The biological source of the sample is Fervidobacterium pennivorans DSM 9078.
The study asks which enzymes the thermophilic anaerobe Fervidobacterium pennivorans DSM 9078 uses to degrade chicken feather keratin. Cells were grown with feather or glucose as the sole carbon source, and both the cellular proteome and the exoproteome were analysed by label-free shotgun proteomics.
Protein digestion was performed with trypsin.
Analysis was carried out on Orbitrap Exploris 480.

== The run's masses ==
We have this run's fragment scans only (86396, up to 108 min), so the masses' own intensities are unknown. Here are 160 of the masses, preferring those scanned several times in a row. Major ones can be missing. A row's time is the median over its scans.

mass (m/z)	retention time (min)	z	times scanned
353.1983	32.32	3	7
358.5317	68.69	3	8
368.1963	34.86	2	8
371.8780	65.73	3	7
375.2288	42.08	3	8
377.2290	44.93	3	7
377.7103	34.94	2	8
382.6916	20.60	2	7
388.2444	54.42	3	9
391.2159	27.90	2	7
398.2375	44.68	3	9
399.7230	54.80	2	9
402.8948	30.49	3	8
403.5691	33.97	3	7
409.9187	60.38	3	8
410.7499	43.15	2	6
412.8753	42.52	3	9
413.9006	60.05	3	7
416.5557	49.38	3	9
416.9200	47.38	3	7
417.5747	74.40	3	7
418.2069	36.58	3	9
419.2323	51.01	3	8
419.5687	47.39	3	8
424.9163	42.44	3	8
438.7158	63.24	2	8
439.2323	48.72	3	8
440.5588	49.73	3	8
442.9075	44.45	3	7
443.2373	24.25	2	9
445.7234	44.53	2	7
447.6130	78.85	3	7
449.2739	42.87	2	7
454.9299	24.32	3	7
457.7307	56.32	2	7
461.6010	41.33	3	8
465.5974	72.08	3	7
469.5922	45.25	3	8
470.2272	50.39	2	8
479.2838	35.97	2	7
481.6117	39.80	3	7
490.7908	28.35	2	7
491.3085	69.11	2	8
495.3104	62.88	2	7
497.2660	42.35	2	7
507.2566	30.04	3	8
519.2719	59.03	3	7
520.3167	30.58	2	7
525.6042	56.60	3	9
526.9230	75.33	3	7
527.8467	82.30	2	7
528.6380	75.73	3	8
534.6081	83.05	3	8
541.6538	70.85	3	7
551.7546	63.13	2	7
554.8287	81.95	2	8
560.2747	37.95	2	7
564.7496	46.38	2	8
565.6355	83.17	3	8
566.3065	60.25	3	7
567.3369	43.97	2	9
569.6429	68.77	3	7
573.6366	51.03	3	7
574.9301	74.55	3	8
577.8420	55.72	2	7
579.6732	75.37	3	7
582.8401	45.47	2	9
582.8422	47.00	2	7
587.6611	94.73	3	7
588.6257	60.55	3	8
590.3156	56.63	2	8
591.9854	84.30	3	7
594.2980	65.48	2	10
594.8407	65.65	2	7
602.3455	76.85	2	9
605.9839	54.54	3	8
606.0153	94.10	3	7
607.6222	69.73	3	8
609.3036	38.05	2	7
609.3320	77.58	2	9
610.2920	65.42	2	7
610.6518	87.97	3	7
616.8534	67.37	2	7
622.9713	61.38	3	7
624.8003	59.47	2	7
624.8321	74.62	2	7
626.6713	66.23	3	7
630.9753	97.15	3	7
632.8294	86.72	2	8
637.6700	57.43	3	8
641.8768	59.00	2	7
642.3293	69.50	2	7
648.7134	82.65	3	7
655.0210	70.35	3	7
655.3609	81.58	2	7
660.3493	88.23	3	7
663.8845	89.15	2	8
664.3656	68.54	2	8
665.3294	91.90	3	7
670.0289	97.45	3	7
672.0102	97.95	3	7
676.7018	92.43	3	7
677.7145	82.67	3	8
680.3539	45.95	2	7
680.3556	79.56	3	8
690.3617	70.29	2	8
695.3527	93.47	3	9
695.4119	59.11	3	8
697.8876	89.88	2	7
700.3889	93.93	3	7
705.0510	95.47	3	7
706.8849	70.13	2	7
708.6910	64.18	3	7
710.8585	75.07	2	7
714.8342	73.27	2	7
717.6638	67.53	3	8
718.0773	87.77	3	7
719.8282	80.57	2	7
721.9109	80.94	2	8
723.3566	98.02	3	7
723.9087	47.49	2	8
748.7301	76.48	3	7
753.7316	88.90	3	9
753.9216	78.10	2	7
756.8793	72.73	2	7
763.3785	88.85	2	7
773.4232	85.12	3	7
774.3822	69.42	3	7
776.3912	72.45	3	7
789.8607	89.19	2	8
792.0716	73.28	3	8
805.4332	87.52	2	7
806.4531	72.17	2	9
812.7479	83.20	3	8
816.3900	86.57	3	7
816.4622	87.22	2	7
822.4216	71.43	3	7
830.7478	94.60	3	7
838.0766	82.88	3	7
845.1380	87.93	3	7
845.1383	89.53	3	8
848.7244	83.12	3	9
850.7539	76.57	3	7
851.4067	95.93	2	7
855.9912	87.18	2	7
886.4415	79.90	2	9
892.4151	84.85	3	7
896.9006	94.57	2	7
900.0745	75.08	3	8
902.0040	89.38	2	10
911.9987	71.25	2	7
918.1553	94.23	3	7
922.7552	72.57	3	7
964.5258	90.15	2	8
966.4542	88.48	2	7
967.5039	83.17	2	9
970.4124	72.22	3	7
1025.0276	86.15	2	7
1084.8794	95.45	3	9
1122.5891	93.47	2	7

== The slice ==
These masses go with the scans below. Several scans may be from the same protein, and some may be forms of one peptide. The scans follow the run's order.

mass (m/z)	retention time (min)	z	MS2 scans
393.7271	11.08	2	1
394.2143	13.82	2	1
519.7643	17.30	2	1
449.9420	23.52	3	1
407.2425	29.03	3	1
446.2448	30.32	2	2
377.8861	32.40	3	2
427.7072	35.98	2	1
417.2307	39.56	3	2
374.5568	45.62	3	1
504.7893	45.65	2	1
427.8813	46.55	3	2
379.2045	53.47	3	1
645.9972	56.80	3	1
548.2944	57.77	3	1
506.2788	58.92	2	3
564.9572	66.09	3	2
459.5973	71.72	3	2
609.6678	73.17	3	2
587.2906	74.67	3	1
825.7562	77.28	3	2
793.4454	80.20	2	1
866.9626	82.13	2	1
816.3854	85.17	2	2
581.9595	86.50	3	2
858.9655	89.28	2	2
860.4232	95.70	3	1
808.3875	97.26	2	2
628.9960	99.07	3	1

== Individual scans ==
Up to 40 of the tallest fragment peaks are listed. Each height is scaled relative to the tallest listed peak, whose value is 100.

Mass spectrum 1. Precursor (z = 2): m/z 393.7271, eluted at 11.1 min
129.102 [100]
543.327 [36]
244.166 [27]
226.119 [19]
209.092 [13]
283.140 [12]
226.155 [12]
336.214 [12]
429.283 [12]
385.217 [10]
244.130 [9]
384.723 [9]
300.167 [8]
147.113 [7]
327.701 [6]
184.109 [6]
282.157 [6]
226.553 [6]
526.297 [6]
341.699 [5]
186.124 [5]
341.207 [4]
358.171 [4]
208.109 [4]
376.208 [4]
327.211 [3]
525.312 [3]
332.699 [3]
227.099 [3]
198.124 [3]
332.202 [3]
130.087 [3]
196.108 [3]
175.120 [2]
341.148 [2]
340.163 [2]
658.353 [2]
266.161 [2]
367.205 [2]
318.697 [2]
Peak labels: [(129.102, "y1-H2O"), (130.087, "y1-NH3"), (147.113, "y1"), (186.124, "GK internal"), (226.119, "b2-H2O"), (226.155, "y2-H2O"), (244.130, "b2"), (244.166, "y2"), (300.167, "KNG internal"), (327.701, "y6-NH3^2+"), (336.214, "y6^2+"), (340.163, "b3-H2O"), (341.148, "b3-NH3"), (358.171, "b3"), (384.723, "parent-H2O^2+"), (385.217, "parent-NH3^2+"), (429.283, "y4"), (526.297, "y5-NH3"), (543.327, "y5")]
Peptide call: DKNGKPK
Confidence in the match: 0.99
Could also be: nothing close

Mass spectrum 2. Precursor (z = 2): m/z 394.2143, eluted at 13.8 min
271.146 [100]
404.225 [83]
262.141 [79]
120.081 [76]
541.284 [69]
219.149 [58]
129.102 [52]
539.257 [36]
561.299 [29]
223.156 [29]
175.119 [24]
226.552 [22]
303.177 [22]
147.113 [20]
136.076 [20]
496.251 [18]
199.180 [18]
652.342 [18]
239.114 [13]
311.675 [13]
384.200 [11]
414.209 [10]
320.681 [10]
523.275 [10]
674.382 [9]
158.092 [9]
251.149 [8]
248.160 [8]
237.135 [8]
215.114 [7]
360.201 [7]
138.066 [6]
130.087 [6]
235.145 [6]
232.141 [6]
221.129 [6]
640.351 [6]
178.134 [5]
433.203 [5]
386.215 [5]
Peak labels: [(120.081, "Imm-F"), (158.092, "y1-NH3"), (175.119, "y1"), (215.114, "y2-NH3"), (219.149, "a2"), (232.141, "y2"), (237.135, "VH internal"), (239.114, "HT internal"), (262.141, "y5-H2O^2+"), (271.146, "y5^2+"), (303.177, "y3"), (311.675, "y6-H2O^2+"), (320.681, "y6^2+"), (384.200, "b3"), (386.215, "y4-H2O"), (404.225, "y4"), (523.275, "y5-H2O"), (541.284, "y5"), (640.351, "y6")]
Peptide call: FVHTAGR
Confidence in the match: 0.99
Could also be: nothing close

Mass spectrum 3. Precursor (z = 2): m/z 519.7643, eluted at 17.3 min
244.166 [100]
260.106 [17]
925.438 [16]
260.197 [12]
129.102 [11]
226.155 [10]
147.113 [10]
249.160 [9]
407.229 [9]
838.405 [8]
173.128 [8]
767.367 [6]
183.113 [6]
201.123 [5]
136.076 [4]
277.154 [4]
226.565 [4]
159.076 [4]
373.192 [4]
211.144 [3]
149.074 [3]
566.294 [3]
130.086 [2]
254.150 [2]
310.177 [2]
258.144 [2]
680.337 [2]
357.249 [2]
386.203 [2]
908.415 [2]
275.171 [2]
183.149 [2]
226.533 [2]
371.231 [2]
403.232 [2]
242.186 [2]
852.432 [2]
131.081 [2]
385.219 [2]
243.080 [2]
Peak labels: [(129.102, "y1-H2O"), (130.086, "y1-NH3"), (131.081, "SA-CO internal"), (136.076, "Imm-Y"), (147.113, "y1"), (159.076, "SA internal"), (173.128, "a2"), (183.113, "b2-H2O"), (201.123, "b2"), (244.166, "a3"), (254.150, "b3-H2O"), (258.144, "y2-NH3"), (275.171, "y2"), (385.219, "y3-H2O"), (386.203, "y3-NH3"), (403.232, "y3"), (566.294, "y4"), (680.337, "y5"), (767.367, "y6"), (838.405, "y7"), (908.415, "y8-NH3"), (925.438, "y8")]
Peptide call: ISASNYQQK
Confidence in the match: 0.99
Could also be: nothing close

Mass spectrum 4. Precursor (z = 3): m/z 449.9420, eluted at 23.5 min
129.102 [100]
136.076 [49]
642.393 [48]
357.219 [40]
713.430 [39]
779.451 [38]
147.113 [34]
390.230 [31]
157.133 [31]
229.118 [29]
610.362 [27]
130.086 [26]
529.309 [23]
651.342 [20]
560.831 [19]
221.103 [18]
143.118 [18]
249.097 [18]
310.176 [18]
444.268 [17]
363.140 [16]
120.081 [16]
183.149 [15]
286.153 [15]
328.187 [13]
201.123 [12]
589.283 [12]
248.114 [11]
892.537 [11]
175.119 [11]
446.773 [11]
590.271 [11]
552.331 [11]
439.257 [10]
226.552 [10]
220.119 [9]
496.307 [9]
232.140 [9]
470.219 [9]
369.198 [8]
Peak labels: [(129.102, "y1-H2O"), (130.086, "y1-NH3"), (147.113, "y1"), (201.123, "VE-CO internal"), (229.118, "VE internal"), (286.153, "ER internal"), (310.176, "VEV-H2O internal"), (328.187, "VEV internal"), (390.230, "y6^2+"), (439.257, "b4-NH3"), (444.268, "parent-NH3^3+"), (446.773, "y7^2+"), (496.307, "y8^2+"), (529.309, "y4"), (560.831, "y9^2+"), (610.362, "y10^2+"), (642.393, "y5"), (779.451, "y6"), (892.537, "y7")]
Peptide call: KVEVIHLERPK
Confidence in the match: 0.99
Could also be: nothing close

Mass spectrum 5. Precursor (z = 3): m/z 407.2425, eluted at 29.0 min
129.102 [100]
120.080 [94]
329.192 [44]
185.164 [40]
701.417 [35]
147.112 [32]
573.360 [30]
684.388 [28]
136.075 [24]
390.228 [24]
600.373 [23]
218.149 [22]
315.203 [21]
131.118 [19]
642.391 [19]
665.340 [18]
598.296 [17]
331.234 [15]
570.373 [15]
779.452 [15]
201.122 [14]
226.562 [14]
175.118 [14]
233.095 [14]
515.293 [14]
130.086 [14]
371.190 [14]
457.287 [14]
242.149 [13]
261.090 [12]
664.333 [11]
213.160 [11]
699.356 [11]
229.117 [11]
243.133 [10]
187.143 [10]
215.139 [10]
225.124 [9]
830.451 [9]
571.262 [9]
Against scan 4, this peptide measures about 128.10 Da lighter. Recurring here: scan 4's y1, y5, y6 and y6^2+.
Peak labels: [(129.102, "y1-H2O"), (130.086, "y1-NH3"), (147.112, "y1"), (201.122, "a2"), (229.117, "b2"), (390.228, "y6^2+"), (642.391, "y5"), (779.452, "y6")]
Peptide call: VEVIHLERPK
Confidence in the match: 0.90
Could also be: nothing close
Looks chimeric with: MEEMELKPGR/3 at m/z 407.20, with y1 175.118, b2 261.090, y3 329.192, y4 457.287, y5 570.373, y7 830.451

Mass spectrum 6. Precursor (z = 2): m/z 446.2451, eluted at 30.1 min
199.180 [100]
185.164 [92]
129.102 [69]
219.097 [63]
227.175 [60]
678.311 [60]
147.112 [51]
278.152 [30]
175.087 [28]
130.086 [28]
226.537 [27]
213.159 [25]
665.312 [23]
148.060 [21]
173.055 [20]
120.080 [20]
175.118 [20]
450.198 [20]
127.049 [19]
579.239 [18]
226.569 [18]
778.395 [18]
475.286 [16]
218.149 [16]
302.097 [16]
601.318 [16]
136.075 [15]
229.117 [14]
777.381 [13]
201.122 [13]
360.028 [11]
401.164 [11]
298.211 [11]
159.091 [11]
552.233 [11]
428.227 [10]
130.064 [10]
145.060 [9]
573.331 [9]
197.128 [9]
Peak labels: [(129.102, "y1-H2O"), (130.086, "y1-NH3"), (147.112, "y1"), (199.180, "a2"), (227.175, "b2"), (552.233, "y4"), (601.318, "y5-CH4SO"), (665.312, "y5"), (778.395, "y6")]
Peptide call: ILIEM(ox)EK
Confidence in the match: 0.75
Could also be: nothing close

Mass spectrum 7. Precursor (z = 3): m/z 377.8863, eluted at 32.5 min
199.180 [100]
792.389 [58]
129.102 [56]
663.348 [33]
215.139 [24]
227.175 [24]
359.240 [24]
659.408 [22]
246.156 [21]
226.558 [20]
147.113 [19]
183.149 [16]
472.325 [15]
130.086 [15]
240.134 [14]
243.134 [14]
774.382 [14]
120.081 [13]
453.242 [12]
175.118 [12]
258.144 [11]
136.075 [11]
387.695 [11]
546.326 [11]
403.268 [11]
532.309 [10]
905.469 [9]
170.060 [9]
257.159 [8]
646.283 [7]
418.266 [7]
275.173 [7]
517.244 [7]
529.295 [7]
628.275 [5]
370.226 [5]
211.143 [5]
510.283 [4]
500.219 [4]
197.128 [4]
Peak labels: [(129.102, "y1-H2O"), (130.086, "y1-NH3"), (147.113, "y1"), (199.180, "a2"), (215.139, "IE-CO internal"), (227.175, "b2"), (243.134, "IE internal"), (257.159, "y2-H2O"), (258.144, "y2-NH3"), (275.173, "y2"), (387.695, "y6-H2O^2+"), (403.268, "y3"), (453.242, "y7^2+"), (517.244, "MEKQ internal"), (532.309, "y4"), (663.348, "y5"), (774.382, "y6-H2O"), (792.389, "y6"), (905.469, "y7")]
Peptide call: ILIEMEKQK
Confidence in the match: 0.99
Could also be: nothing close

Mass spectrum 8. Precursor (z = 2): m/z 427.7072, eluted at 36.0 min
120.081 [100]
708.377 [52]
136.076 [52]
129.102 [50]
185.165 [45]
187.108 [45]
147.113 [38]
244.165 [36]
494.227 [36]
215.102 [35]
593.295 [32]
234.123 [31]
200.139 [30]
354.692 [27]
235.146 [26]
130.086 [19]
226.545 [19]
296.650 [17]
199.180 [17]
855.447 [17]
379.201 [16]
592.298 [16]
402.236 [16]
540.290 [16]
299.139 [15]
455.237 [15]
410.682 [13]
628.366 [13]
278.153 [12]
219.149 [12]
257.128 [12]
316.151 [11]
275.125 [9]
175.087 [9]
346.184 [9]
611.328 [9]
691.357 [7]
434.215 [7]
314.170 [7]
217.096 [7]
Peak labels: [(120.081, "Imm-F"), (129.102, "y1-H2O"), (130.086, "y1-NH3"), (147.113, "y1"), (234.123, "a2"), (278.153, "y2"), (316.151, "VDT internal"), (379.201, "y3"), (494.227, "y4"), (593.295, "y5")]
Peptide call: NFVDTMK
Confidence in the match: 0.99
Could also be: nothing close
Looks chimeric with: IVDVFPAHQQK/3 at m/z 427.90, with y4 540.290, y5 611.328, y6 708.377, y7 855.447

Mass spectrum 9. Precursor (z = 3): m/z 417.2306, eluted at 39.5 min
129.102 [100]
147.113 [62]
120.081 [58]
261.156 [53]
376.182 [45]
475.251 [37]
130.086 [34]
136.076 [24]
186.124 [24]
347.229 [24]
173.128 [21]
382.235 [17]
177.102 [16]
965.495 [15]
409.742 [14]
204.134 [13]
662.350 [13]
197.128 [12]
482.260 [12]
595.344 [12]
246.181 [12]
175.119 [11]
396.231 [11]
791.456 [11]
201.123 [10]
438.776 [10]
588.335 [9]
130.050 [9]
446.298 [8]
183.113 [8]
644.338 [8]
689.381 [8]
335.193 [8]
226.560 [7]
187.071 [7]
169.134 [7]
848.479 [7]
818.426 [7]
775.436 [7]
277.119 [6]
Peak labels: [(120.081, "Imm-F"), (129.102, "a2"), (130.086, "y1-NH3"), (147.113, "y1"), (186.124, "y2-H2O"), (204.134, "y2"), (261.156, "y3"), (277.119, "FE internal"), (376.182, "y4"), (475.251, "y5"), (588.335, "y6"), (644.338, "b6-H2O"), (662.350, "b6"), (689.381, "y7"), (775.436, "b7"), (818.426, "y8"), (965.495, "y9")]
Peptide call: VGKFETLVDGGK
Confidence in the match: 0.99
Could also be: nothing close

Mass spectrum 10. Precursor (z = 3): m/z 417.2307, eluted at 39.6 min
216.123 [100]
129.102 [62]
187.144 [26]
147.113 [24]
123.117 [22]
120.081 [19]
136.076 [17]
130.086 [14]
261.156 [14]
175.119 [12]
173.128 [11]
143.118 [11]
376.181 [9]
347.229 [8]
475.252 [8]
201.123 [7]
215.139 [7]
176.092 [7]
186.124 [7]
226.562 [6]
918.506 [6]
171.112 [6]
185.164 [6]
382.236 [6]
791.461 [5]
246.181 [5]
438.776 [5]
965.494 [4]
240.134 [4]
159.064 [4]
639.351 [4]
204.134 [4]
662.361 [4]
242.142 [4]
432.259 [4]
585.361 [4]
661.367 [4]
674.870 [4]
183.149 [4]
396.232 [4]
Same precursor as scan 9 and at about the same time. Shared peaks include scan 9's y1, y2, y3, y4, y5 and y9.
Peak labels: [(120.081, "Imm-F"), (129.102, "a2"), (130.086, "y1-NH3"), (147.113, "y1"), (186.124, "y2-H2O"), (204.134, "y2"), (261.156, "y3"), (376.181, "y4"), (432.259, "b4"), (475.252, "y5"), (965.494, "y9")]
Peptide call: VGKFETLVDGGK
Confidence in the match: 0.99
Could also be: nothing close

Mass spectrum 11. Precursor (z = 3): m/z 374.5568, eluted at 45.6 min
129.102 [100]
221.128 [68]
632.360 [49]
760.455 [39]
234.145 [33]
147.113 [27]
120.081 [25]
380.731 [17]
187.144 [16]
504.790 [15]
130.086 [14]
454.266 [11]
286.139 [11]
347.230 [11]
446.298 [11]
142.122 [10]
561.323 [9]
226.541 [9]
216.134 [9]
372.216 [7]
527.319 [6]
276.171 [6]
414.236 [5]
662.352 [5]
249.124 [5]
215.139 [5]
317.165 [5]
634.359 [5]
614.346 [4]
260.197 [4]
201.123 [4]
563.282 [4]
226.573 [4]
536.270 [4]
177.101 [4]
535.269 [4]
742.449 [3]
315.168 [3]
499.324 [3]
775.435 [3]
Peak labels: [(120.081, "Imm-F"), (129.102, "y1-H2O"), (130.086, "y1-NH3"), (147.113, "y1"), (187.144, "a2"), (201.123, "LS internal"), (215.139, "b2"), (216.134, "y2-H2O"), (221.128, "TF-CO internal"), (234.145, "y2"), (249.124, "TF internal"), (276.171, "FK internal"), (286.139, "ADV internal"), (315.168, "KAD internal"), (347.230, "y3"), (372.216, "y7-NH3^2+"), (380.731, "y7^2+"), (414.236, "KADV internal"), (446.298, "y4"), (454.266, "y8^2+"), (504.790, "y9^2+"), (561.323, "y5"), (614.346, "y6-H2O"), (632.360, "y6"), (742.449, "y7-H2O"), (760.455, "y7"), (775.435, "b7")]
Peptide call: ITFKADVLSK
Confidence in the match: 0.99
Could also be: nothing close

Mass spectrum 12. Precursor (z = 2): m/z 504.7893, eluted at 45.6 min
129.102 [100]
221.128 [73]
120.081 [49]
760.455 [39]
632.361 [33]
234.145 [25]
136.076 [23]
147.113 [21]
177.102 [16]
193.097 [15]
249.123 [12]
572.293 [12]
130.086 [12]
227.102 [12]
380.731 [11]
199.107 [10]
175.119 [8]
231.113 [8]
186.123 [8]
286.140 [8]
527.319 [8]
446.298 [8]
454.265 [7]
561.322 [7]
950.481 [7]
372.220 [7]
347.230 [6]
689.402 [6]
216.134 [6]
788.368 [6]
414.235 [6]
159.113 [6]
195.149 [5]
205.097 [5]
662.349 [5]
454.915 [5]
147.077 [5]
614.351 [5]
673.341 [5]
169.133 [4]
Compared with scan 11, this peptide measures about 113.08 Da lighter. Recurring here: scan 11's y2, y3, y4, y5, y6, y7, y7^2+ and y8^2+. Shifted by that mass: scan 11's b7 to 662.349 (b6 here).
Peak labels: [(120.081, "Imm-F"), (129.102, "y1-H2O"), (130.086, "y1-NH3"), (147.113, "y1"), (216.134, "y2-H2O"), (221.128, "a2"), (231.113, "b2-H2O"), (234.145, "y2"), (249.123, "b2"), (286.140, "ADV internal"), (347.230, "y3"), (372.220, "y7-NH3^2+"), (380.731, "y7^2+"), (414.235, "KADV internal"), (446.298, "y4"), (454.265, "y8^2+"), (561.322, "y5"), (614.351, "y6-H2O"), (632.361, "y6"), (662.349, "b6"), (760.455, "y7")]
Peptide call: TFKADVLSK
Confidence in the match: 0.99
Could also be: nothing close

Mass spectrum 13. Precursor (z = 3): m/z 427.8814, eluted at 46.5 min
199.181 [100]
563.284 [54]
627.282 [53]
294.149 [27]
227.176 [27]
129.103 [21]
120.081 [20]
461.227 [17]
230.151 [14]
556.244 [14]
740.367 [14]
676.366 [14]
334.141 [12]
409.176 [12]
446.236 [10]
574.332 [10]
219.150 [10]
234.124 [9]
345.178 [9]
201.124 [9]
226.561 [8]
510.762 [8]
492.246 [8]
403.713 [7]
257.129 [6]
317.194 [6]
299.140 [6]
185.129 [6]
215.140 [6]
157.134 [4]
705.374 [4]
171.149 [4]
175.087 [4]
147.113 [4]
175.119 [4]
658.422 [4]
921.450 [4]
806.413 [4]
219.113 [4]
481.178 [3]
Against scan 8, the neutral mass is about 427.22 Da heavier. Shifted by that mass: that scan's y1 to 574.332 (y5 here), y2 to 705.374 (y6 here), y3 to 806.413 (y7 here), y4 to 921.450 (y8 here).
Peak labels: [(120.081, "Imm-F"), (175.119, "y1"), (234.124, "a2"), (317.194, "y3"), (403.713, "y7^2+"), (446.236, "y4"), (461.227, "y8^2+"), (510.762, "y9^2+"), (574.332, "y5"), (705.374, "y6"), (806.413, "y7"), (921.450, "y8")]
Peptide call: NFVDTMKEAAR
Confidence in the match: 0.99
Could also be: nothing close
Looks chimeric with: LLAFDM(ox)K/2 at m/z 427.23, with y1 147.113, b2 227.176, y2 294.149, y3 409.176, y4 556.244, y5 627.282, y6 740.367

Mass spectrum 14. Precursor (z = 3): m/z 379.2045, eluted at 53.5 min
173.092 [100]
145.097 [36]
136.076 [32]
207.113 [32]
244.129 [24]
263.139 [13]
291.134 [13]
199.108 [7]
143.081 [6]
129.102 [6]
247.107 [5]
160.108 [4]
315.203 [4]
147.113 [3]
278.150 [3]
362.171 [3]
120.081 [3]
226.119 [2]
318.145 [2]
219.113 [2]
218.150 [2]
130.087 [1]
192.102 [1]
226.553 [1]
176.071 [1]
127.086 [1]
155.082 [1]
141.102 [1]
Peak labels: [(120.081, "Imm-F"), (129.102, "y1-H2O"), (130.087, "y1-NH3"), (147.113, "y1"), (244.129, "y2-H2O")]
Peptide call: DGALKEIFDK
Confidence in the match: 0.45
Could also be: nothing close

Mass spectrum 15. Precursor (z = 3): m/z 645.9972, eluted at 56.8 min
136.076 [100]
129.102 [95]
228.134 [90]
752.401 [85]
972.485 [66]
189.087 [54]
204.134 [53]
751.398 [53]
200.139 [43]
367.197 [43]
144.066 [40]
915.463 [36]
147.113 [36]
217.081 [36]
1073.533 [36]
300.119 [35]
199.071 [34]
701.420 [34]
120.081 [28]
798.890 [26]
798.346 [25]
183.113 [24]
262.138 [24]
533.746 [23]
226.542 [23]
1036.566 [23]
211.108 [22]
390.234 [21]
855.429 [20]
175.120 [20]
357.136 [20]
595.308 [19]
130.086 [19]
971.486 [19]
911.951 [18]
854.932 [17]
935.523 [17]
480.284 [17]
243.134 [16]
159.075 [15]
Peak labels: [(120.081, "Imm-F"), (129.102, "y1-H2O"), (130.086, "y1-NH3"), (136.076, "Imm-Y"), (147.113, "y1"), (200.139, "a2"), (211.108, "b2-NH3"), (228.134, "b2"), (262.138, "y2"), (390.234, "y3"), (701.420, "y6"), (854.932, "y15^2+"), (855.429, "y15^2+ M+1"), (911.951, "y16^2+"), (935.523, "y8"), (1036.566, "y9")]
Peptide call: INIGDYSHTSFPTIKDK
Confidence in the match: 0.99
Could also be: nothing close

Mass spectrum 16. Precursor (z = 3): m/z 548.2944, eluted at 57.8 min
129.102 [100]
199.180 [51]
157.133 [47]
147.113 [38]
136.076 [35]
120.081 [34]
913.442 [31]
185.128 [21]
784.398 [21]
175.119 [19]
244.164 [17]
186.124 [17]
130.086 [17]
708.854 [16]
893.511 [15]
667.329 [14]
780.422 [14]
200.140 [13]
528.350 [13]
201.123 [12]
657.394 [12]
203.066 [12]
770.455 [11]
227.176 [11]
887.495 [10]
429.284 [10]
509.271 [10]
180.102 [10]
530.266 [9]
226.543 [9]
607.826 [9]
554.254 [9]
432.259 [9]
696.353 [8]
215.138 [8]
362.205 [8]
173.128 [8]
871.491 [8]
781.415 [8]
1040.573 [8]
Peak labels: [(120.081, "Imm-F"), (129.102, "y1-H2O"), (130.086, "y1-NH3"), (136.076, "Imm-Y"), (147.113, "y1"), (199.180, "a2"), (227.176, "b2"), (607.826, "y10^2+"), (708.854, "y12^2+"), (780.422, "y6"), (893.511, "y7"), (1040.573, "y8")]
Peptide call: IISDSSFIDKNYIK
Confidence in the match: 0.90
Could also be: nothing close

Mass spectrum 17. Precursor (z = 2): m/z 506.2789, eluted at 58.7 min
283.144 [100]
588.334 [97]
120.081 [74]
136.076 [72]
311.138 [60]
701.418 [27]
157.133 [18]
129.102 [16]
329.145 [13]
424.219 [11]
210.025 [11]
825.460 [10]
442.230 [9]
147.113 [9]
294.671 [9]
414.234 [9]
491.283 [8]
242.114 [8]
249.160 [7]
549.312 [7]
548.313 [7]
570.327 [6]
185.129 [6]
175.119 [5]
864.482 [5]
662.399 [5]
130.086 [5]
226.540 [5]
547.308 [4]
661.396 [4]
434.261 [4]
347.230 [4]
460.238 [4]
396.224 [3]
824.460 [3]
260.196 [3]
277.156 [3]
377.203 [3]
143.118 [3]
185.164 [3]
Peak labels: [(120.081, "Imm-F"), (129.102, "y1-H2O"), (130.086, "y1-NH3"), (136.076, "Imm-Y"), (147.113, "y1"), (242.114, "PGS internal"), (249.160, "YI-CO internal"), (260.196, "y2"), (277.156, "YI internal"), (283.144, "a2"), (294.671, "y6^2+"), (311.138, "b2"), (329.145, "PGSS internal"), (347.230, "y3"), (396.224, "a3"), (424.219, "b3"), (434.261, "y4"), (442.230, "PGSSI internal"), (491.283, "y5"), (570.327, "y6-H2O"), (588.334, "y6"), (701.418, "y7"), (864.482, "y8")]
Peptide call: FYIPGSSIK
Confidence in the match: 0.99
Could also be: nothing close

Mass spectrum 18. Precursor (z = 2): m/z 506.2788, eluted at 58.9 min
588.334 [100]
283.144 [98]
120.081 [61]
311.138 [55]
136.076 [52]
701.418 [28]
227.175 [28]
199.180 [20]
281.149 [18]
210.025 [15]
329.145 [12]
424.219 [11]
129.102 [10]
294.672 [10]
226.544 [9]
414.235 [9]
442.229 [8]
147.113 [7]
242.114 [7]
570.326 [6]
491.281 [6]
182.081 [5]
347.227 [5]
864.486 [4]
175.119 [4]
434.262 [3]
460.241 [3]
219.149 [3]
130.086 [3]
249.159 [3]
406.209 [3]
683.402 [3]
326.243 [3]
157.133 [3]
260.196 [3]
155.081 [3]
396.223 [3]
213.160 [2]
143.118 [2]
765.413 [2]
The same precursor as scan 17 and at about the same time. Recurring here: scan 17's y2, y3, y4, y5, y6, y6^2+, y7 and y8.
Peak labels: [(120.081, "Imm-F"), (129.102, "y1-H2O"), (130.086, "y1-NH3"), (136.076, "Imm-Y"), (147.113, "y1"), (155.081, "PG internal"), (242.114, "PGS internal"), (260.196, "y2"), (283.144, "a2"), (294.672, "y6^2+"), (311.138, "b2"), (329.145, "PGSS internal"), (347.227, "y3"), (396.223, "a3"), (406.209, "b3-H2O"), (424.219, "b3"), (434.262, "y4"), (442.229, "PGSSI internal"), (491.281, "y5"), (570.326, "y6-H2O"), (588.334, "y6"), (683.402, "y7-H2O"), (701.418, "y7"), (864.486, "y8")]
Peptide call: FYIPGSSIK
Confidence in the match: 0.99
Could also be: nothing close

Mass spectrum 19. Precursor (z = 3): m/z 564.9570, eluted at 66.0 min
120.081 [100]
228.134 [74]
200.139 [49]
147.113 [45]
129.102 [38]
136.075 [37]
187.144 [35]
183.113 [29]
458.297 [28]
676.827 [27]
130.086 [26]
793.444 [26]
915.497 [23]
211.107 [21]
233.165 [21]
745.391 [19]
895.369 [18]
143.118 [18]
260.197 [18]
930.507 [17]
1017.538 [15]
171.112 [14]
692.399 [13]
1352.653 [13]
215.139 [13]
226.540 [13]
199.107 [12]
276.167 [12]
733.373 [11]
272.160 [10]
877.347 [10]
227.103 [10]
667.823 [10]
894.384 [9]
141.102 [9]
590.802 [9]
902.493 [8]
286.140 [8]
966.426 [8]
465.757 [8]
Against scan 15, this peptide measures about 243.12 Da lighter. The peaks in common include scan 15's b2 and y1. Shifted by that mass, divided by the ion's charge: that scan's y6 to 458.297 (y4 here), y8 to 692.399 (y6 here), y9 to 793.444 (y7 here), y15^2+ to 733.373 (y13^2+ here).
Peak labels: [(120.081, "Imm-F"), (129.102, "y1-H2O"), (130.086, "y1-NH3"), (136.075, "Imm-Y"), (143.118, "IG-CO internal"), (147.113, "y1"), (171.112, "IG internal"), (187.144, "TI-CO internal"), (199.107, "PT internal"), (200.139, "a2"), (211.107, "b2-NH3"), (215.139, "TI internal"), (228.134, "b2"), (260.197, "y2"), (286.140, "IGD internal"), (458.297, "y4"), (465.757, "y8^2+"), (590.802, "y10^2+"), (667.823, "y12-H2O^2+"), (676.827, "y12^2+"), (692.399, "y6"), (733.373, "y13^2+"), (793.444, "y7"), (930.507, "y8"), (1017.538, "y9"), (1352.653, "y12")]
Peptide call: INIGDYSHTSFPTIK
Confidence in the match: 0.99
Could also be: nothing close

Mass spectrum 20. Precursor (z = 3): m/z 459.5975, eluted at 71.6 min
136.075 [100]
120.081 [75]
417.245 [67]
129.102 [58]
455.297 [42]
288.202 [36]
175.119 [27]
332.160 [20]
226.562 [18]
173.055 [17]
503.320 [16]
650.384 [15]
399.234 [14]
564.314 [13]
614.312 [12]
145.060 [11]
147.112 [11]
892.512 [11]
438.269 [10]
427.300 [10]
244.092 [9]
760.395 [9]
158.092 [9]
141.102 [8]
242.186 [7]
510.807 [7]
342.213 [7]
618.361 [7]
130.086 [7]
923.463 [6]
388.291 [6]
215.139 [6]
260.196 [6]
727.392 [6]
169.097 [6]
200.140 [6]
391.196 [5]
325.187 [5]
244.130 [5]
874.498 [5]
Peak labels: [(120.081, "Imm-F"), (129.102, "y1-H2O"), (130.086, "y1-NH3"), (145.060, "a2"), (147.112, "y1"), (173.055, "b2"), (242.186, "y2-H2O"), (244.092, "b3"), (260.196, "y2"), (388.291, "y3"), (391.196, "FDK internal"), (503.320, "y4"), (510.807, "y8^2+"), (614.312, "b6"), (650.384, "y5"), (727.392, "b7"), (874.498, "y7-H2O"), (892.512, "y7")]
Peptide call: DGALKEIFDKLK
Confidence in the match: 0.99
Could also be: nothing close

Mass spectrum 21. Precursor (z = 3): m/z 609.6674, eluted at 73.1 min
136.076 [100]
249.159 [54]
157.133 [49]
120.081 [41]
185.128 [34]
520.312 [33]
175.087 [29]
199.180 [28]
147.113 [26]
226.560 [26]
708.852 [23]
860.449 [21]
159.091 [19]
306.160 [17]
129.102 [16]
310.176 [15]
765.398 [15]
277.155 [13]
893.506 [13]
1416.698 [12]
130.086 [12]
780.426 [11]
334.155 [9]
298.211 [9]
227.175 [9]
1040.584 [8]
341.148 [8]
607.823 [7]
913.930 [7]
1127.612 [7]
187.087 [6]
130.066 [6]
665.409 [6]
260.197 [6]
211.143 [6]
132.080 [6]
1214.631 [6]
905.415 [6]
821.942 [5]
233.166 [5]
Against scan 16, the neutral mass is about 184.12 Da heavier. Shared peaks include that scan's y1, y6, y7, y8, y10^2+ and y12^2+.
Peak labels: [(120.081, "Imm-F"), (129.102, "y1-H2O"), (130.086, "y1-NH3"), (136.076, "Imm-Y"), (147.113, "y1"), (157.133, "a2"), (185.128, "b2"), (199.180, "LI-CO internal"), (227.175, "LI internal"), (249.159, "YI-CO internal"), (260.197, "y2"), (277.155, "YI internal"), (298.211, "b3"), (607.823, "y10^2+"), (708.852, "y12^2+"), (765.398, "y13^2+"), (780.426, "y6"), (821.942, "y14^2+"), (893.506, "y7"), (1040.584, "y8"), (1127.612, "y9"), (1214.631, "y10"), (1416.698, "y12")]
Peptide call: ALIISDSSFIDKNYIK
Confidence in the match: 0.99
Could also be: nothing close

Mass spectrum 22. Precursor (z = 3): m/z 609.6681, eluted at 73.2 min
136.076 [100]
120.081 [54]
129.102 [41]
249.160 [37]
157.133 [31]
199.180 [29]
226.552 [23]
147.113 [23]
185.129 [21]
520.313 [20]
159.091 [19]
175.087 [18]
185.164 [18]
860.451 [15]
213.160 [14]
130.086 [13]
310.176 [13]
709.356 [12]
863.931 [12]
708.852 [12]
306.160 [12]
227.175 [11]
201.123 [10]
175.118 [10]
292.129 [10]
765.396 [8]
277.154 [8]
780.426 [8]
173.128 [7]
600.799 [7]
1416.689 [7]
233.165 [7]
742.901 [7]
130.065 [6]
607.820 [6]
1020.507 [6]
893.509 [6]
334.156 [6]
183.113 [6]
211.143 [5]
The same precursor as scan 21 and at about the same time. The peaks in common include that scan's b2, y1, y6, y7, y10^2+, y12, y12^2+ and y13^2+.
Peak labels: [(120.081, "Imm-F"), (129.102, "y1-H2O"), (130.086, "y1-NH3"), (136.076, "Imm-Y"), (147.113, "y1"), (157.133, "a2"), (173.128, "IS-CO internal"), (183.113, "IS-H2O internal"), (185.129, "b2"), (199.180, "LI-CO internal"), (201.123, "IS internal"), (227.175, "LI internal"), (249.160, "YI-CO internal"), (277.154, "YI internal"), (607.820, "y10^2+"), (708.852, "y12^2+"), (709.356, "y12^2+ M+1"), (765.396, "y13^2+"), (780.426, "y6"), (893.509, "y7"), (1416.689, "y12")]
Peptide call: ALIISDSSFIDKNYIK
Confidence in the match: 0.90
Could also be: nothing close

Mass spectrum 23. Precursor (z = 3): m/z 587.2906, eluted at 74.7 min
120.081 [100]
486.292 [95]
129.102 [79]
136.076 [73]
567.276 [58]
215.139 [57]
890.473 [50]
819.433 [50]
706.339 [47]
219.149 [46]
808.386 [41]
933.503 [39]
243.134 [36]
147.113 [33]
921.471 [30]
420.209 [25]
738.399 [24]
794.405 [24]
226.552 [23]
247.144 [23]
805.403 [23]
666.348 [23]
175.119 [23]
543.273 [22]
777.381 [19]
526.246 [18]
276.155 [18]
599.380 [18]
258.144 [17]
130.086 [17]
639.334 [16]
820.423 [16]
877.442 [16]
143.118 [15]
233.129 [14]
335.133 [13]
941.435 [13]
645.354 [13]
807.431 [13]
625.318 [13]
Peak labels: [(120.081, "Imm-F"), (129.102, "y1-H2O"), (130.086, "y1-NH3"), (136.076, "Imm-Y"), (147.113, "y1"), (219.149, "VF-CO internal"), (247.144, "VF internal"), (258.144, "b2"), (276.155, "y2"), (420.209, "y4"), (526.246, "b5-NH3"), (543.273, "b5"), (567.276, "y5"), (666.348, "y6"), (706.339, "b6"), (777.381, "y7-NH3"), (794.405, "y7"), (877.442, "y8-CH4SO"), (941.435, "y8")]
Peptide call: KEAVDYLM(ox)QVFGSEK
Confidence in the match: 0.99
Could also be: nothing close

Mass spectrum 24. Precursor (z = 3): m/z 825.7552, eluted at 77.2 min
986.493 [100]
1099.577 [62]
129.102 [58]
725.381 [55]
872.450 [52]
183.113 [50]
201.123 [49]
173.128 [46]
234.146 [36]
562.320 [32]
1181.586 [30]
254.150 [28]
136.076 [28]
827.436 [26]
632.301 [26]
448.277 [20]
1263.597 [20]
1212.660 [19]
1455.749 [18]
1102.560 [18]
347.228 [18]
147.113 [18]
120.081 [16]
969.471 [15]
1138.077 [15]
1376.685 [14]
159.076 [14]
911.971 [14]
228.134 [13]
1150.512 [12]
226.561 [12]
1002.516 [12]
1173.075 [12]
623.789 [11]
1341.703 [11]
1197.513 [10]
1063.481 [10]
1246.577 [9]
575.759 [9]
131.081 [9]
Peak labels: [(120.081, "Imm-F"), (129.102, "y1-H2O"), (131.081, "SA-CO internal"), (136.076, "Imm-Y"), (147.113, "y1"), (159.076, "SA internal"), (173.128, "a2"), (183.113, "b2-H2O"), (201.123, "b2"), (228.134, "LN internal"), (234.146, "y2"), (254.150, "b3-H2O"), (347.228, "y3"), (448.277, "y4"), (562.320, "y5"), (623.789, "b11-NH3^2+"), (632.301, "b11^2+"), (725.381, "y6"), (872.450, "y7"), (911.971, "y15-NH3^2+"), (969.471, "y8-NH3"), (986.493, "y8"), (1099.577, "y9"), (1102.560, "y18^2+"), (1138.077, "y19^2+"), (1173.075, "y20-NH3^2+"), (1181.586, "y20^2+"), (1212.660, "y10"), (1246.577, "b11-NH3"), (1263.597, "b11"), (1341.703, "y11"), (1376.685, "b12"), (1455.749, "y12")]
Peptide call: ISASNYQQKNELLNFYNTLSK
Confidence in the match: 0.99
Could also be: nothing close

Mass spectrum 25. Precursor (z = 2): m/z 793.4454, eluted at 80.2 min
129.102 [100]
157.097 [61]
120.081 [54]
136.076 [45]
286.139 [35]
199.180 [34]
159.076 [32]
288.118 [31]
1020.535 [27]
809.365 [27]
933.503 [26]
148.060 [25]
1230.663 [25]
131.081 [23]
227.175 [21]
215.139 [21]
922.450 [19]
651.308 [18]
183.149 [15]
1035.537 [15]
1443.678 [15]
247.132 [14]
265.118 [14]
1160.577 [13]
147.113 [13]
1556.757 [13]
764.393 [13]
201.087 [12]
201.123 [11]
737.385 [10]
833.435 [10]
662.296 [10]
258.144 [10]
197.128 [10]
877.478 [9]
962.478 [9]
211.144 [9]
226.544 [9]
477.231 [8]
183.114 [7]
Peak labels: [(120.081, "Imm-F"), (129.102, "y1-H2O"), (147.113, "y1"), (199.180, "a2"), (227.175, "b2"), (258.144, "y2-H2O"), (477.231, "y5"), (737.385, "y7"), (933.503, "y9"), (1020.535, "y10"), (1230.663, "y12")]
Peptide call: IIEPISPVFIGSGEK
Confidence in the match: 0.90
Could also be: IIEPLSPVFIGSGEK, probability 0.10
I/L variants: identical fragment masses.

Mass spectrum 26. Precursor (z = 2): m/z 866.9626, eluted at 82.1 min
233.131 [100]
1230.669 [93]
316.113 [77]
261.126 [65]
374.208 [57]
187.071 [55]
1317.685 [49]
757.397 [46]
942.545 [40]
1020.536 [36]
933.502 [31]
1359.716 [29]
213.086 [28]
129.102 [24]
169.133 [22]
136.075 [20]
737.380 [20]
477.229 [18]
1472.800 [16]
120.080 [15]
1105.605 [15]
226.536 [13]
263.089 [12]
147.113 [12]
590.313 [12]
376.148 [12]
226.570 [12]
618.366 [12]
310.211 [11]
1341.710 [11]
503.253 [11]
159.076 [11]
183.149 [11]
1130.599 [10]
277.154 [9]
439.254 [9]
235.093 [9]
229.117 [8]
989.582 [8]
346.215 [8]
Compared with scan 25, this peptide measures about 147.03 Da heavier. Recurring here: scan 25's y1, y5, y7, y9, y10 and y12. Moved by the same mass: that scan's b2 to 374.208 (b3 here).
Peak labels: [(120.080, "Imm-F"), (129.102, "y1-H2O"), (147.113, "y1"), (159.076, "GE-CO internal"), (187.071, "GE internal"), (233.131, "a2"), (261.126, "b2"), (310.211, "b3-CH4SO"), (346.215, "a3"), (374.208, "b3"), (439.254, "b4-CH4SO"), (477.229, "y5"), (503.253, "b4"), (590.313, "y6"), (737.380, "y7"), (933.502, "y9"), (1020.536, "y10"), (1230.669, "y12"), (1341.710, "y13-H2O"), (1359.716, "y13"), (1472.800, "y14")]
Peptide call: M(ox)IIEPISPVFIGSGEK
Confidence in the match: 0.75
Could also be: M(ox)IIEPLSPVFIGSGEK, probability 0.25
I/L variants: identical fragment masses.

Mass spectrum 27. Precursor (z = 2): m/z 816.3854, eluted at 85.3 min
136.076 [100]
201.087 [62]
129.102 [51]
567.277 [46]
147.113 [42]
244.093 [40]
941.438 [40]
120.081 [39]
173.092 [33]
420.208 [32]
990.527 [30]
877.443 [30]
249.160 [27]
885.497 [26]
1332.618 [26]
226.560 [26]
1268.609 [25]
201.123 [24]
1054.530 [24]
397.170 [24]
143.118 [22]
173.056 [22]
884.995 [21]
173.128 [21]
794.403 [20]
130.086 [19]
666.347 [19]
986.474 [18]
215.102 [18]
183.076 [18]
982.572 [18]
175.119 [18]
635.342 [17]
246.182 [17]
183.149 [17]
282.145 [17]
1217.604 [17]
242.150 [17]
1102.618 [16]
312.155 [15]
Against scan 23, this peptide measures about 128.09 Da lighter. The peaks in common include scan 23's y1, y4, y5, y6, y7 and y8.
Peak labels: [(120.081, "Imm-F"), (129.102, "y1-H2O"), (130.086, "y1-NH3"), (136.076, "Imm-Y"), (147.113, "y1"), (173.092, "a2"), (183.076, "b2-H2O"), (201.087, "b2"), (215.102, "VD internal"), (282.145, "b3-H2O"), (397.170, "b4-H2O"), (420.208, "y4"), (567.277, "y5"), (666.347, "y6"), (794.403, "y7"), (877.443, "y8-CH4SO"), (941.438, "y8"), (990.527, "y9-CH4SO"), (1054.530, "y9"), (1268.609, "y11-CH4SO"), (1332.618, "y11")]
Peptide call: EAVDYLM(ox)QVFGSEK
Confidence in the match: 0.99
Could also be: nothing close

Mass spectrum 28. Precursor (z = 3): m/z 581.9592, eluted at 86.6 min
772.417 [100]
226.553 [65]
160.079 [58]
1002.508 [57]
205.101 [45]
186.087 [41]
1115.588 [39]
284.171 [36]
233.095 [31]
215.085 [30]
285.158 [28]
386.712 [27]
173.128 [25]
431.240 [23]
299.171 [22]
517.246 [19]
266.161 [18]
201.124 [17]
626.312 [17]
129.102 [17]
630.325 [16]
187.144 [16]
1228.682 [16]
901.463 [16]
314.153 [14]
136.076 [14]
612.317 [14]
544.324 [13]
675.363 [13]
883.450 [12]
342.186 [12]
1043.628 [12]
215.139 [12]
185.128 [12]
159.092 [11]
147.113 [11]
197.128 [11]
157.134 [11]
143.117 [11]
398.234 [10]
Peak labels: [(129.102, "y1-H2O"), (136.076, "Imm-Y"), (147.113, "y1")]
Peptide call: KEAVDYLMQVFGSEK
Confidence in the match: 0.60
Could also be: nothing close
Looks chimeric with: MTVGQILTEPMLFHK/3 at m/z 582.31, with b2 233.095, y2 284.171, y3 431.240, b5 517.246, y4 544.324, b6 630.325, y5 675.363, y6 772.417, y7 901.463, y8 1002.508, y9 1115.588, y10 1228.682

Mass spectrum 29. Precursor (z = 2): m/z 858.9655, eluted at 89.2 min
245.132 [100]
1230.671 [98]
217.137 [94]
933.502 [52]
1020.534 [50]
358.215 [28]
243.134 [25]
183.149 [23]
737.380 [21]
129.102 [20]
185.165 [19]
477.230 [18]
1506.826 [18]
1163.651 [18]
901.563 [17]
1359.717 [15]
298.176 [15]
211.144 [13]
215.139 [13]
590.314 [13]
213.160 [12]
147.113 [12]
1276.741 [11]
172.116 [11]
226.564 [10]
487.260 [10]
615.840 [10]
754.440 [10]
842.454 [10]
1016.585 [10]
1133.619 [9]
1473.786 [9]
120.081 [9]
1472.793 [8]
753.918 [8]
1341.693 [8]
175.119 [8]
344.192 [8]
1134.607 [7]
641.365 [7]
Against scan 25, the neutral mass is about 131.04 Da heavier. Recurring here: that scan's y1, y5, y7, y9, y10 and y12. Shifted by that mass: scan 25's b2 to 358.215 (b3 here).
Peak labels: [(120.081, "Imm-F"), (129.102, "y1-H2O"), (147.113, "y1"), (183.149, "PI-CO internal"), (211.144, "PI internal"), (215.139, "IE-CO internal"), (217.137, "a2"), (243.134, "IE internal"), (245.132, "b2"), (298.176, "PIS internal"), (358.215, "b3"), (477.230, "y5"), (487.260, "b4"), (590.314, "y6"), (615.840, "y12^2+"), (641.365, "PISPVF internal"), (737.380, "y7"), (933.502, "y9"), (1020.534, "y10"), (1133.619, "y11"), (1230.671, "y12"), (1341.693, "y13-H2O"), (1359.717, "y13"), (1472.793, "y14"), (1473.786, "y14 M+1")]
Peptide call: MIIEPISPVFIGSGEK
Confidence in the match: 0.75
Could also be: MIIEPLSPVFIGSGEK, probability 0.25
I/L variants: identical fragment masses.

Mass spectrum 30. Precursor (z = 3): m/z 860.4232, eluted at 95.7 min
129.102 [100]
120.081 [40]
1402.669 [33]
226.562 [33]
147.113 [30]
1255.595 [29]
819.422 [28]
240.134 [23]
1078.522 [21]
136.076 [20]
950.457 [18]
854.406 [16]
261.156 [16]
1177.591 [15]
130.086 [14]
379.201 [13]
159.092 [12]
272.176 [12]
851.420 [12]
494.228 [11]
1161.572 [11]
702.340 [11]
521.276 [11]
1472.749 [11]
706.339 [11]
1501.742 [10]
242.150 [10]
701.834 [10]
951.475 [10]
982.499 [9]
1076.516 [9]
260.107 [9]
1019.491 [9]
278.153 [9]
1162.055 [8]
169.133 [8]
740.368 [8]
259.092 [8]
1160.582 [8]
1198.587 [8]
Compared with scan 8, the neutral mass is about 1724.85 Da heavier. Shared peaks include scan 8's y1, y2, y3 and y4.
Peak labels: [(120.081, "Imm-F"), (129.102, "y1-H2O"), (130.086, "y1-NH3"), (136.076, "Imm-Y"), (147.113, "y1"), (240.134, "b2-H2O"), (260.107, "MQ internal"), (278.153, "y2"), (379.201, "y3"), (494.228, "y4"), (701.834, "y12^2+"), (702.340, "y12^2+ M+1"), (706.339, "b6"), (740.368, "y6"), (819.422, "b7"), (854.406, "y7"), (950.457, "b8"), (982.499, "y8"), (1076.516, "y18^2+"), (1078.522, "b9"), (1161.572, "y20^2+"), (1177.591, "b10"), (1198.587, "y10"), (1255.595, "y11"), (1402.669, "y12"), (1501.742, "y13")]
Peptide call: KEAVDYLMQVFGSEKNFVDTMK
Confidence in the match: 0.99
Could also be: nothing close

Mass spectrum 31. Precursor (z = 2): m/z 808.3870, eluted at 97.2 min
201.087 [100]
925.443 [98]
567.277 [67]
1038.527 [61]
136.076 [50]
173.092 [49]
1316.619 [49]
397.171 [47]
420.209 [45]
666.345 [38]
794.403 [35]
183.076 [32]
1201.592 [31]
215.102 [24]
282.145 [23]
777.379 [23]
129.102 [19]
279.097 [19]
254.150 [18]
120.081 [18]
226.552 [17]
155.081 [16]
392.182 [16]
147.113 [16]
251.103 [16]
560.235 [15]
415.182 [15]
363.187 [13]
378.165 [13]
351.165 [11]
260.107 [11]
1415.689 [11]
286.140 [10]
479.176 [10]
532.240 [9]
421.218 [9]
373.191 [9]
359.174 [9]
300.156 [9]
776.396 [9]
Compared with scan 27, the neutral mass is about 16.00 Da lighter. Recurring here: that scan's b2, y1, y4, y5, y6 and y7. Moved by the same mass: that scan's y8 to 925.443, y9 to 1038.527, y11 to 1316.619.
Peak labels: [(120.081, "Imm-F"), (129.102, "y1-H2O"), (136.076, "Imm-Y"), (147.113, "y1"), (173.092, "a2"), (183.076, "b2-H2O"), (201.087, "b2"), (215.102, "VD internal"), (251.103, "DY-CO internal"), (260.107, "MQ internal"), (279.097, "DY internal"), (282.145, "b3-H2O"), (286.140, "AVD internal"), (300.156, "b3"), (359.174, "MQV internal"), (363.187, "y3"), (373.191, "LMQ internal"), (378.165, "VDY internal"), (392.182, "DYL internal"), (397.171, "b4-H2O"), (415.182, "b4"), (420.209, "y4"), (560.235, "b5-H2O"), (567.277, "y5"), (666.345, "y6"), (776.396, "y7-H2O"), (777.379, "y7-NH3"), (794.403, "y7"), (925.443, "y8"), (1038.527, "y9"), (1201.592, "y10"), (1316.619, "y11"), (1415.689, "y12")]
Peptide call: EAVDYLMQVFGSEK
Confidence in the match: 0.99
Could also be: nothing close

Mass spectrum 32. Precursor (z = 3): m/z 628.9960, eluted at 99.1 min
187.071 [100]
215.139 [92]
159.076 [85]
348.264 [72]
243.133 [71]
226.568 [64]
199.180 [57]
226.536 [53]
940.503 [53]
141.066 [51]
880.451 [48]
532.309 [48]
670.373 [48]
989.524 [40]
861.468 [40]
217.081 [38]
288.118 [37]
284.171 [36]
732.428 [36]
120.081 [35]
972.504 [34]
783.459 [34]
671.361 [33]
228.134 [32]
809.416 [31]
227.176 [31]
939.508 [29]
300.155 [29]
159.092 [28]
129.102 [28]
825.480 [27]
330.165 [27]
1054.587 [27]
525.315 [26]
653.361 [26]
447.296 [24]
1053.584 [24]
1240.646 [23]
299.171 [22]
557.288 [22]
Peak labels: [(120.081, "Imm-F"), (159.092, "Imm-W"), (299.171, "b3"), (653.361, "y5"), (671.361, "b6")]
Peptide call: QGIPQFFEVWLHDLR
Confidence in the match: 0.30
Could also be: YWVQVKEESTFELVK, probability 0.15
Another sequence also explains some of the peaks.

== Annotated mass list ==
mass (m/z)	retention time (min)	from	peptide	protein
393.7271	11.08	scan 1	DKNGKPK	CRISPR system Cms protein Csm5 (H9UDM4)
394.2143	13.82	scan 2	FVHTAGR	CRISPR system Cms protein Csm5 (H9UDM4)
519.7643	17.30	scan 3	ISASNYQQK	CRISPR system Cms protein Csm5 (H9UDM4)
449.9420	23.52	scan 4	KVEVIHLERPK	CRISPR system Cms protein Csm5 (H9UDM4)
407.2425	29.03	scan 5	VEVIHLERPK	CRISPR system Cms protein Csm5 (H9UDM4)
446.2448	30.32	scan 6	ILIEM(ox)EK (uncertain)	CRISPR system Cms protein Csm5 (H9UDM4), if the peptide is right
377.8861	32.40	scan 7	ILIEMEKQK	CRISPR system Cms protein Csm5 (H9UDM4)
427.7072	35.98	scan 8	NFVDTMK	CRISPR system Cms protein Csm5 (H9UDM4)
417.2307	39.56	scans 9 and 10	VGKFETLVDGGK	CRISPR system Cms protein Csm5 (H9UDM4)
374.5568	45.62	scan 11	ITFKADVLSK	CRISPR system Cms protein Csm5 (H9UDM4)
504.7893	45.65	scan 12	TFKADVLSK	CRISPR system Cms protein Csm5 (H9UDM4)
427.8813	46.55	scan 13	NFVDTMKEAAR	CRISPR system Cms protein Csm5 (H9UDM4)
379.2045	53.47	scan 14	DGALKEIFDK (only a guess)	CRISPR system Cms protein Csm5 (H9UDM4), if the peptide is right
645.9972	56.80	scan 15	INIGDYSHTSFPTIKDK	CRISPR system Cms protein Csm5 (H9UDM4)
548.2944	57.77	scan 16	IISDSSFIDKNYIK	CRISPR system Cms protein Csm5 (H9UDM4)
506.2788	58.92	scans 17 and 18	FYIPGSSIK	CRISPR system Cms protein Csm5 (H9UDM4)
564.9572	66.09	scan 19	INIGDYSHTSFPTIK	CRISPR system Cms protein Csm5 (H9UDM4)
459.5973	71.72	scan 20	DGALKEIFDKLK	CRISPR system Cms protein Csm5 (H9UDM4)
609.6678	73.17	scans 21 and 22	ALIISDSSFIDKNYIK	CRISPR system Cms protein Csm5 (H9UDM4)
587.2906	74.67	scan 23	KEAVDYLM(ox)QVFGSEK	CRISPR system Cms protein Csm5 (H9UDM4)
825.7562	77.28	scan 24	ISASNYQQKNELLNFYNTLSK	CRISPR system Cms protein Csm5 (H9UDM4)
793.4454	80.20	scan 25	IIEPISPVFIGSGEK	CRISPR system Cms protein Csm5 (H9UDM4)
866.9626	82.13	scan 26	M(ox)IIEPISPVFIGSGEK (I or L uncertain)	CRISPR system Cms protein Csm5 (H9UDM4)
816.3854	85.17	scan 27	EAVDYLM(ox)QVFGSEK	CRISPR system Cms protein Csm5 (H9UDM4)
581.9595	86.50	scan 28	KEAVDYLMQVFGSEK (uncertain)	CRISPR system Cms protein Csm5 (H9UDM4), if the peptide is right
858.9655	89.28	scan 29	MIIEPISPVFIGSGEK (I or L uncertain)	CRISPR system Cms protein Csm5 (H9UDM4)
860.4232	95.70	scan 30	KEAVDYLMQVFGSEKNFVDTMK	CRISPR system Cms protein Csm5 (H9UDM4)
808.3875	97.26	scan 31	EAVDYLMQVFGSEK	CRISPR system Cms protein Csm5 (H9UDM4)
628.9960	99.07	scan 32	QGIPQFFEVWLHDLR (only a guess)	CRISPR system Cms protein Csm5 (H9UDM4), if the peptide is right

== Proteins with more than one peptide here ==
- Scans 1, 2, 3, 4, 5, 7, 8, 9, 10, 11, 12, 13, 15, 16, 17, 18, 19, 20, 21, 22, 23, 24, 25, 26, 27, 29, 30 and 31: 23 peptides of CRISPR system Cms protein Csm5 (Ferpe_1550, H9UDM4). These scans cover residues 11-38, 71-104, 111-126, 176-191, 194-204, 230-239 and 247-302 of its 381 residues. Scans 6, 14, 28 and 32 may belong here too.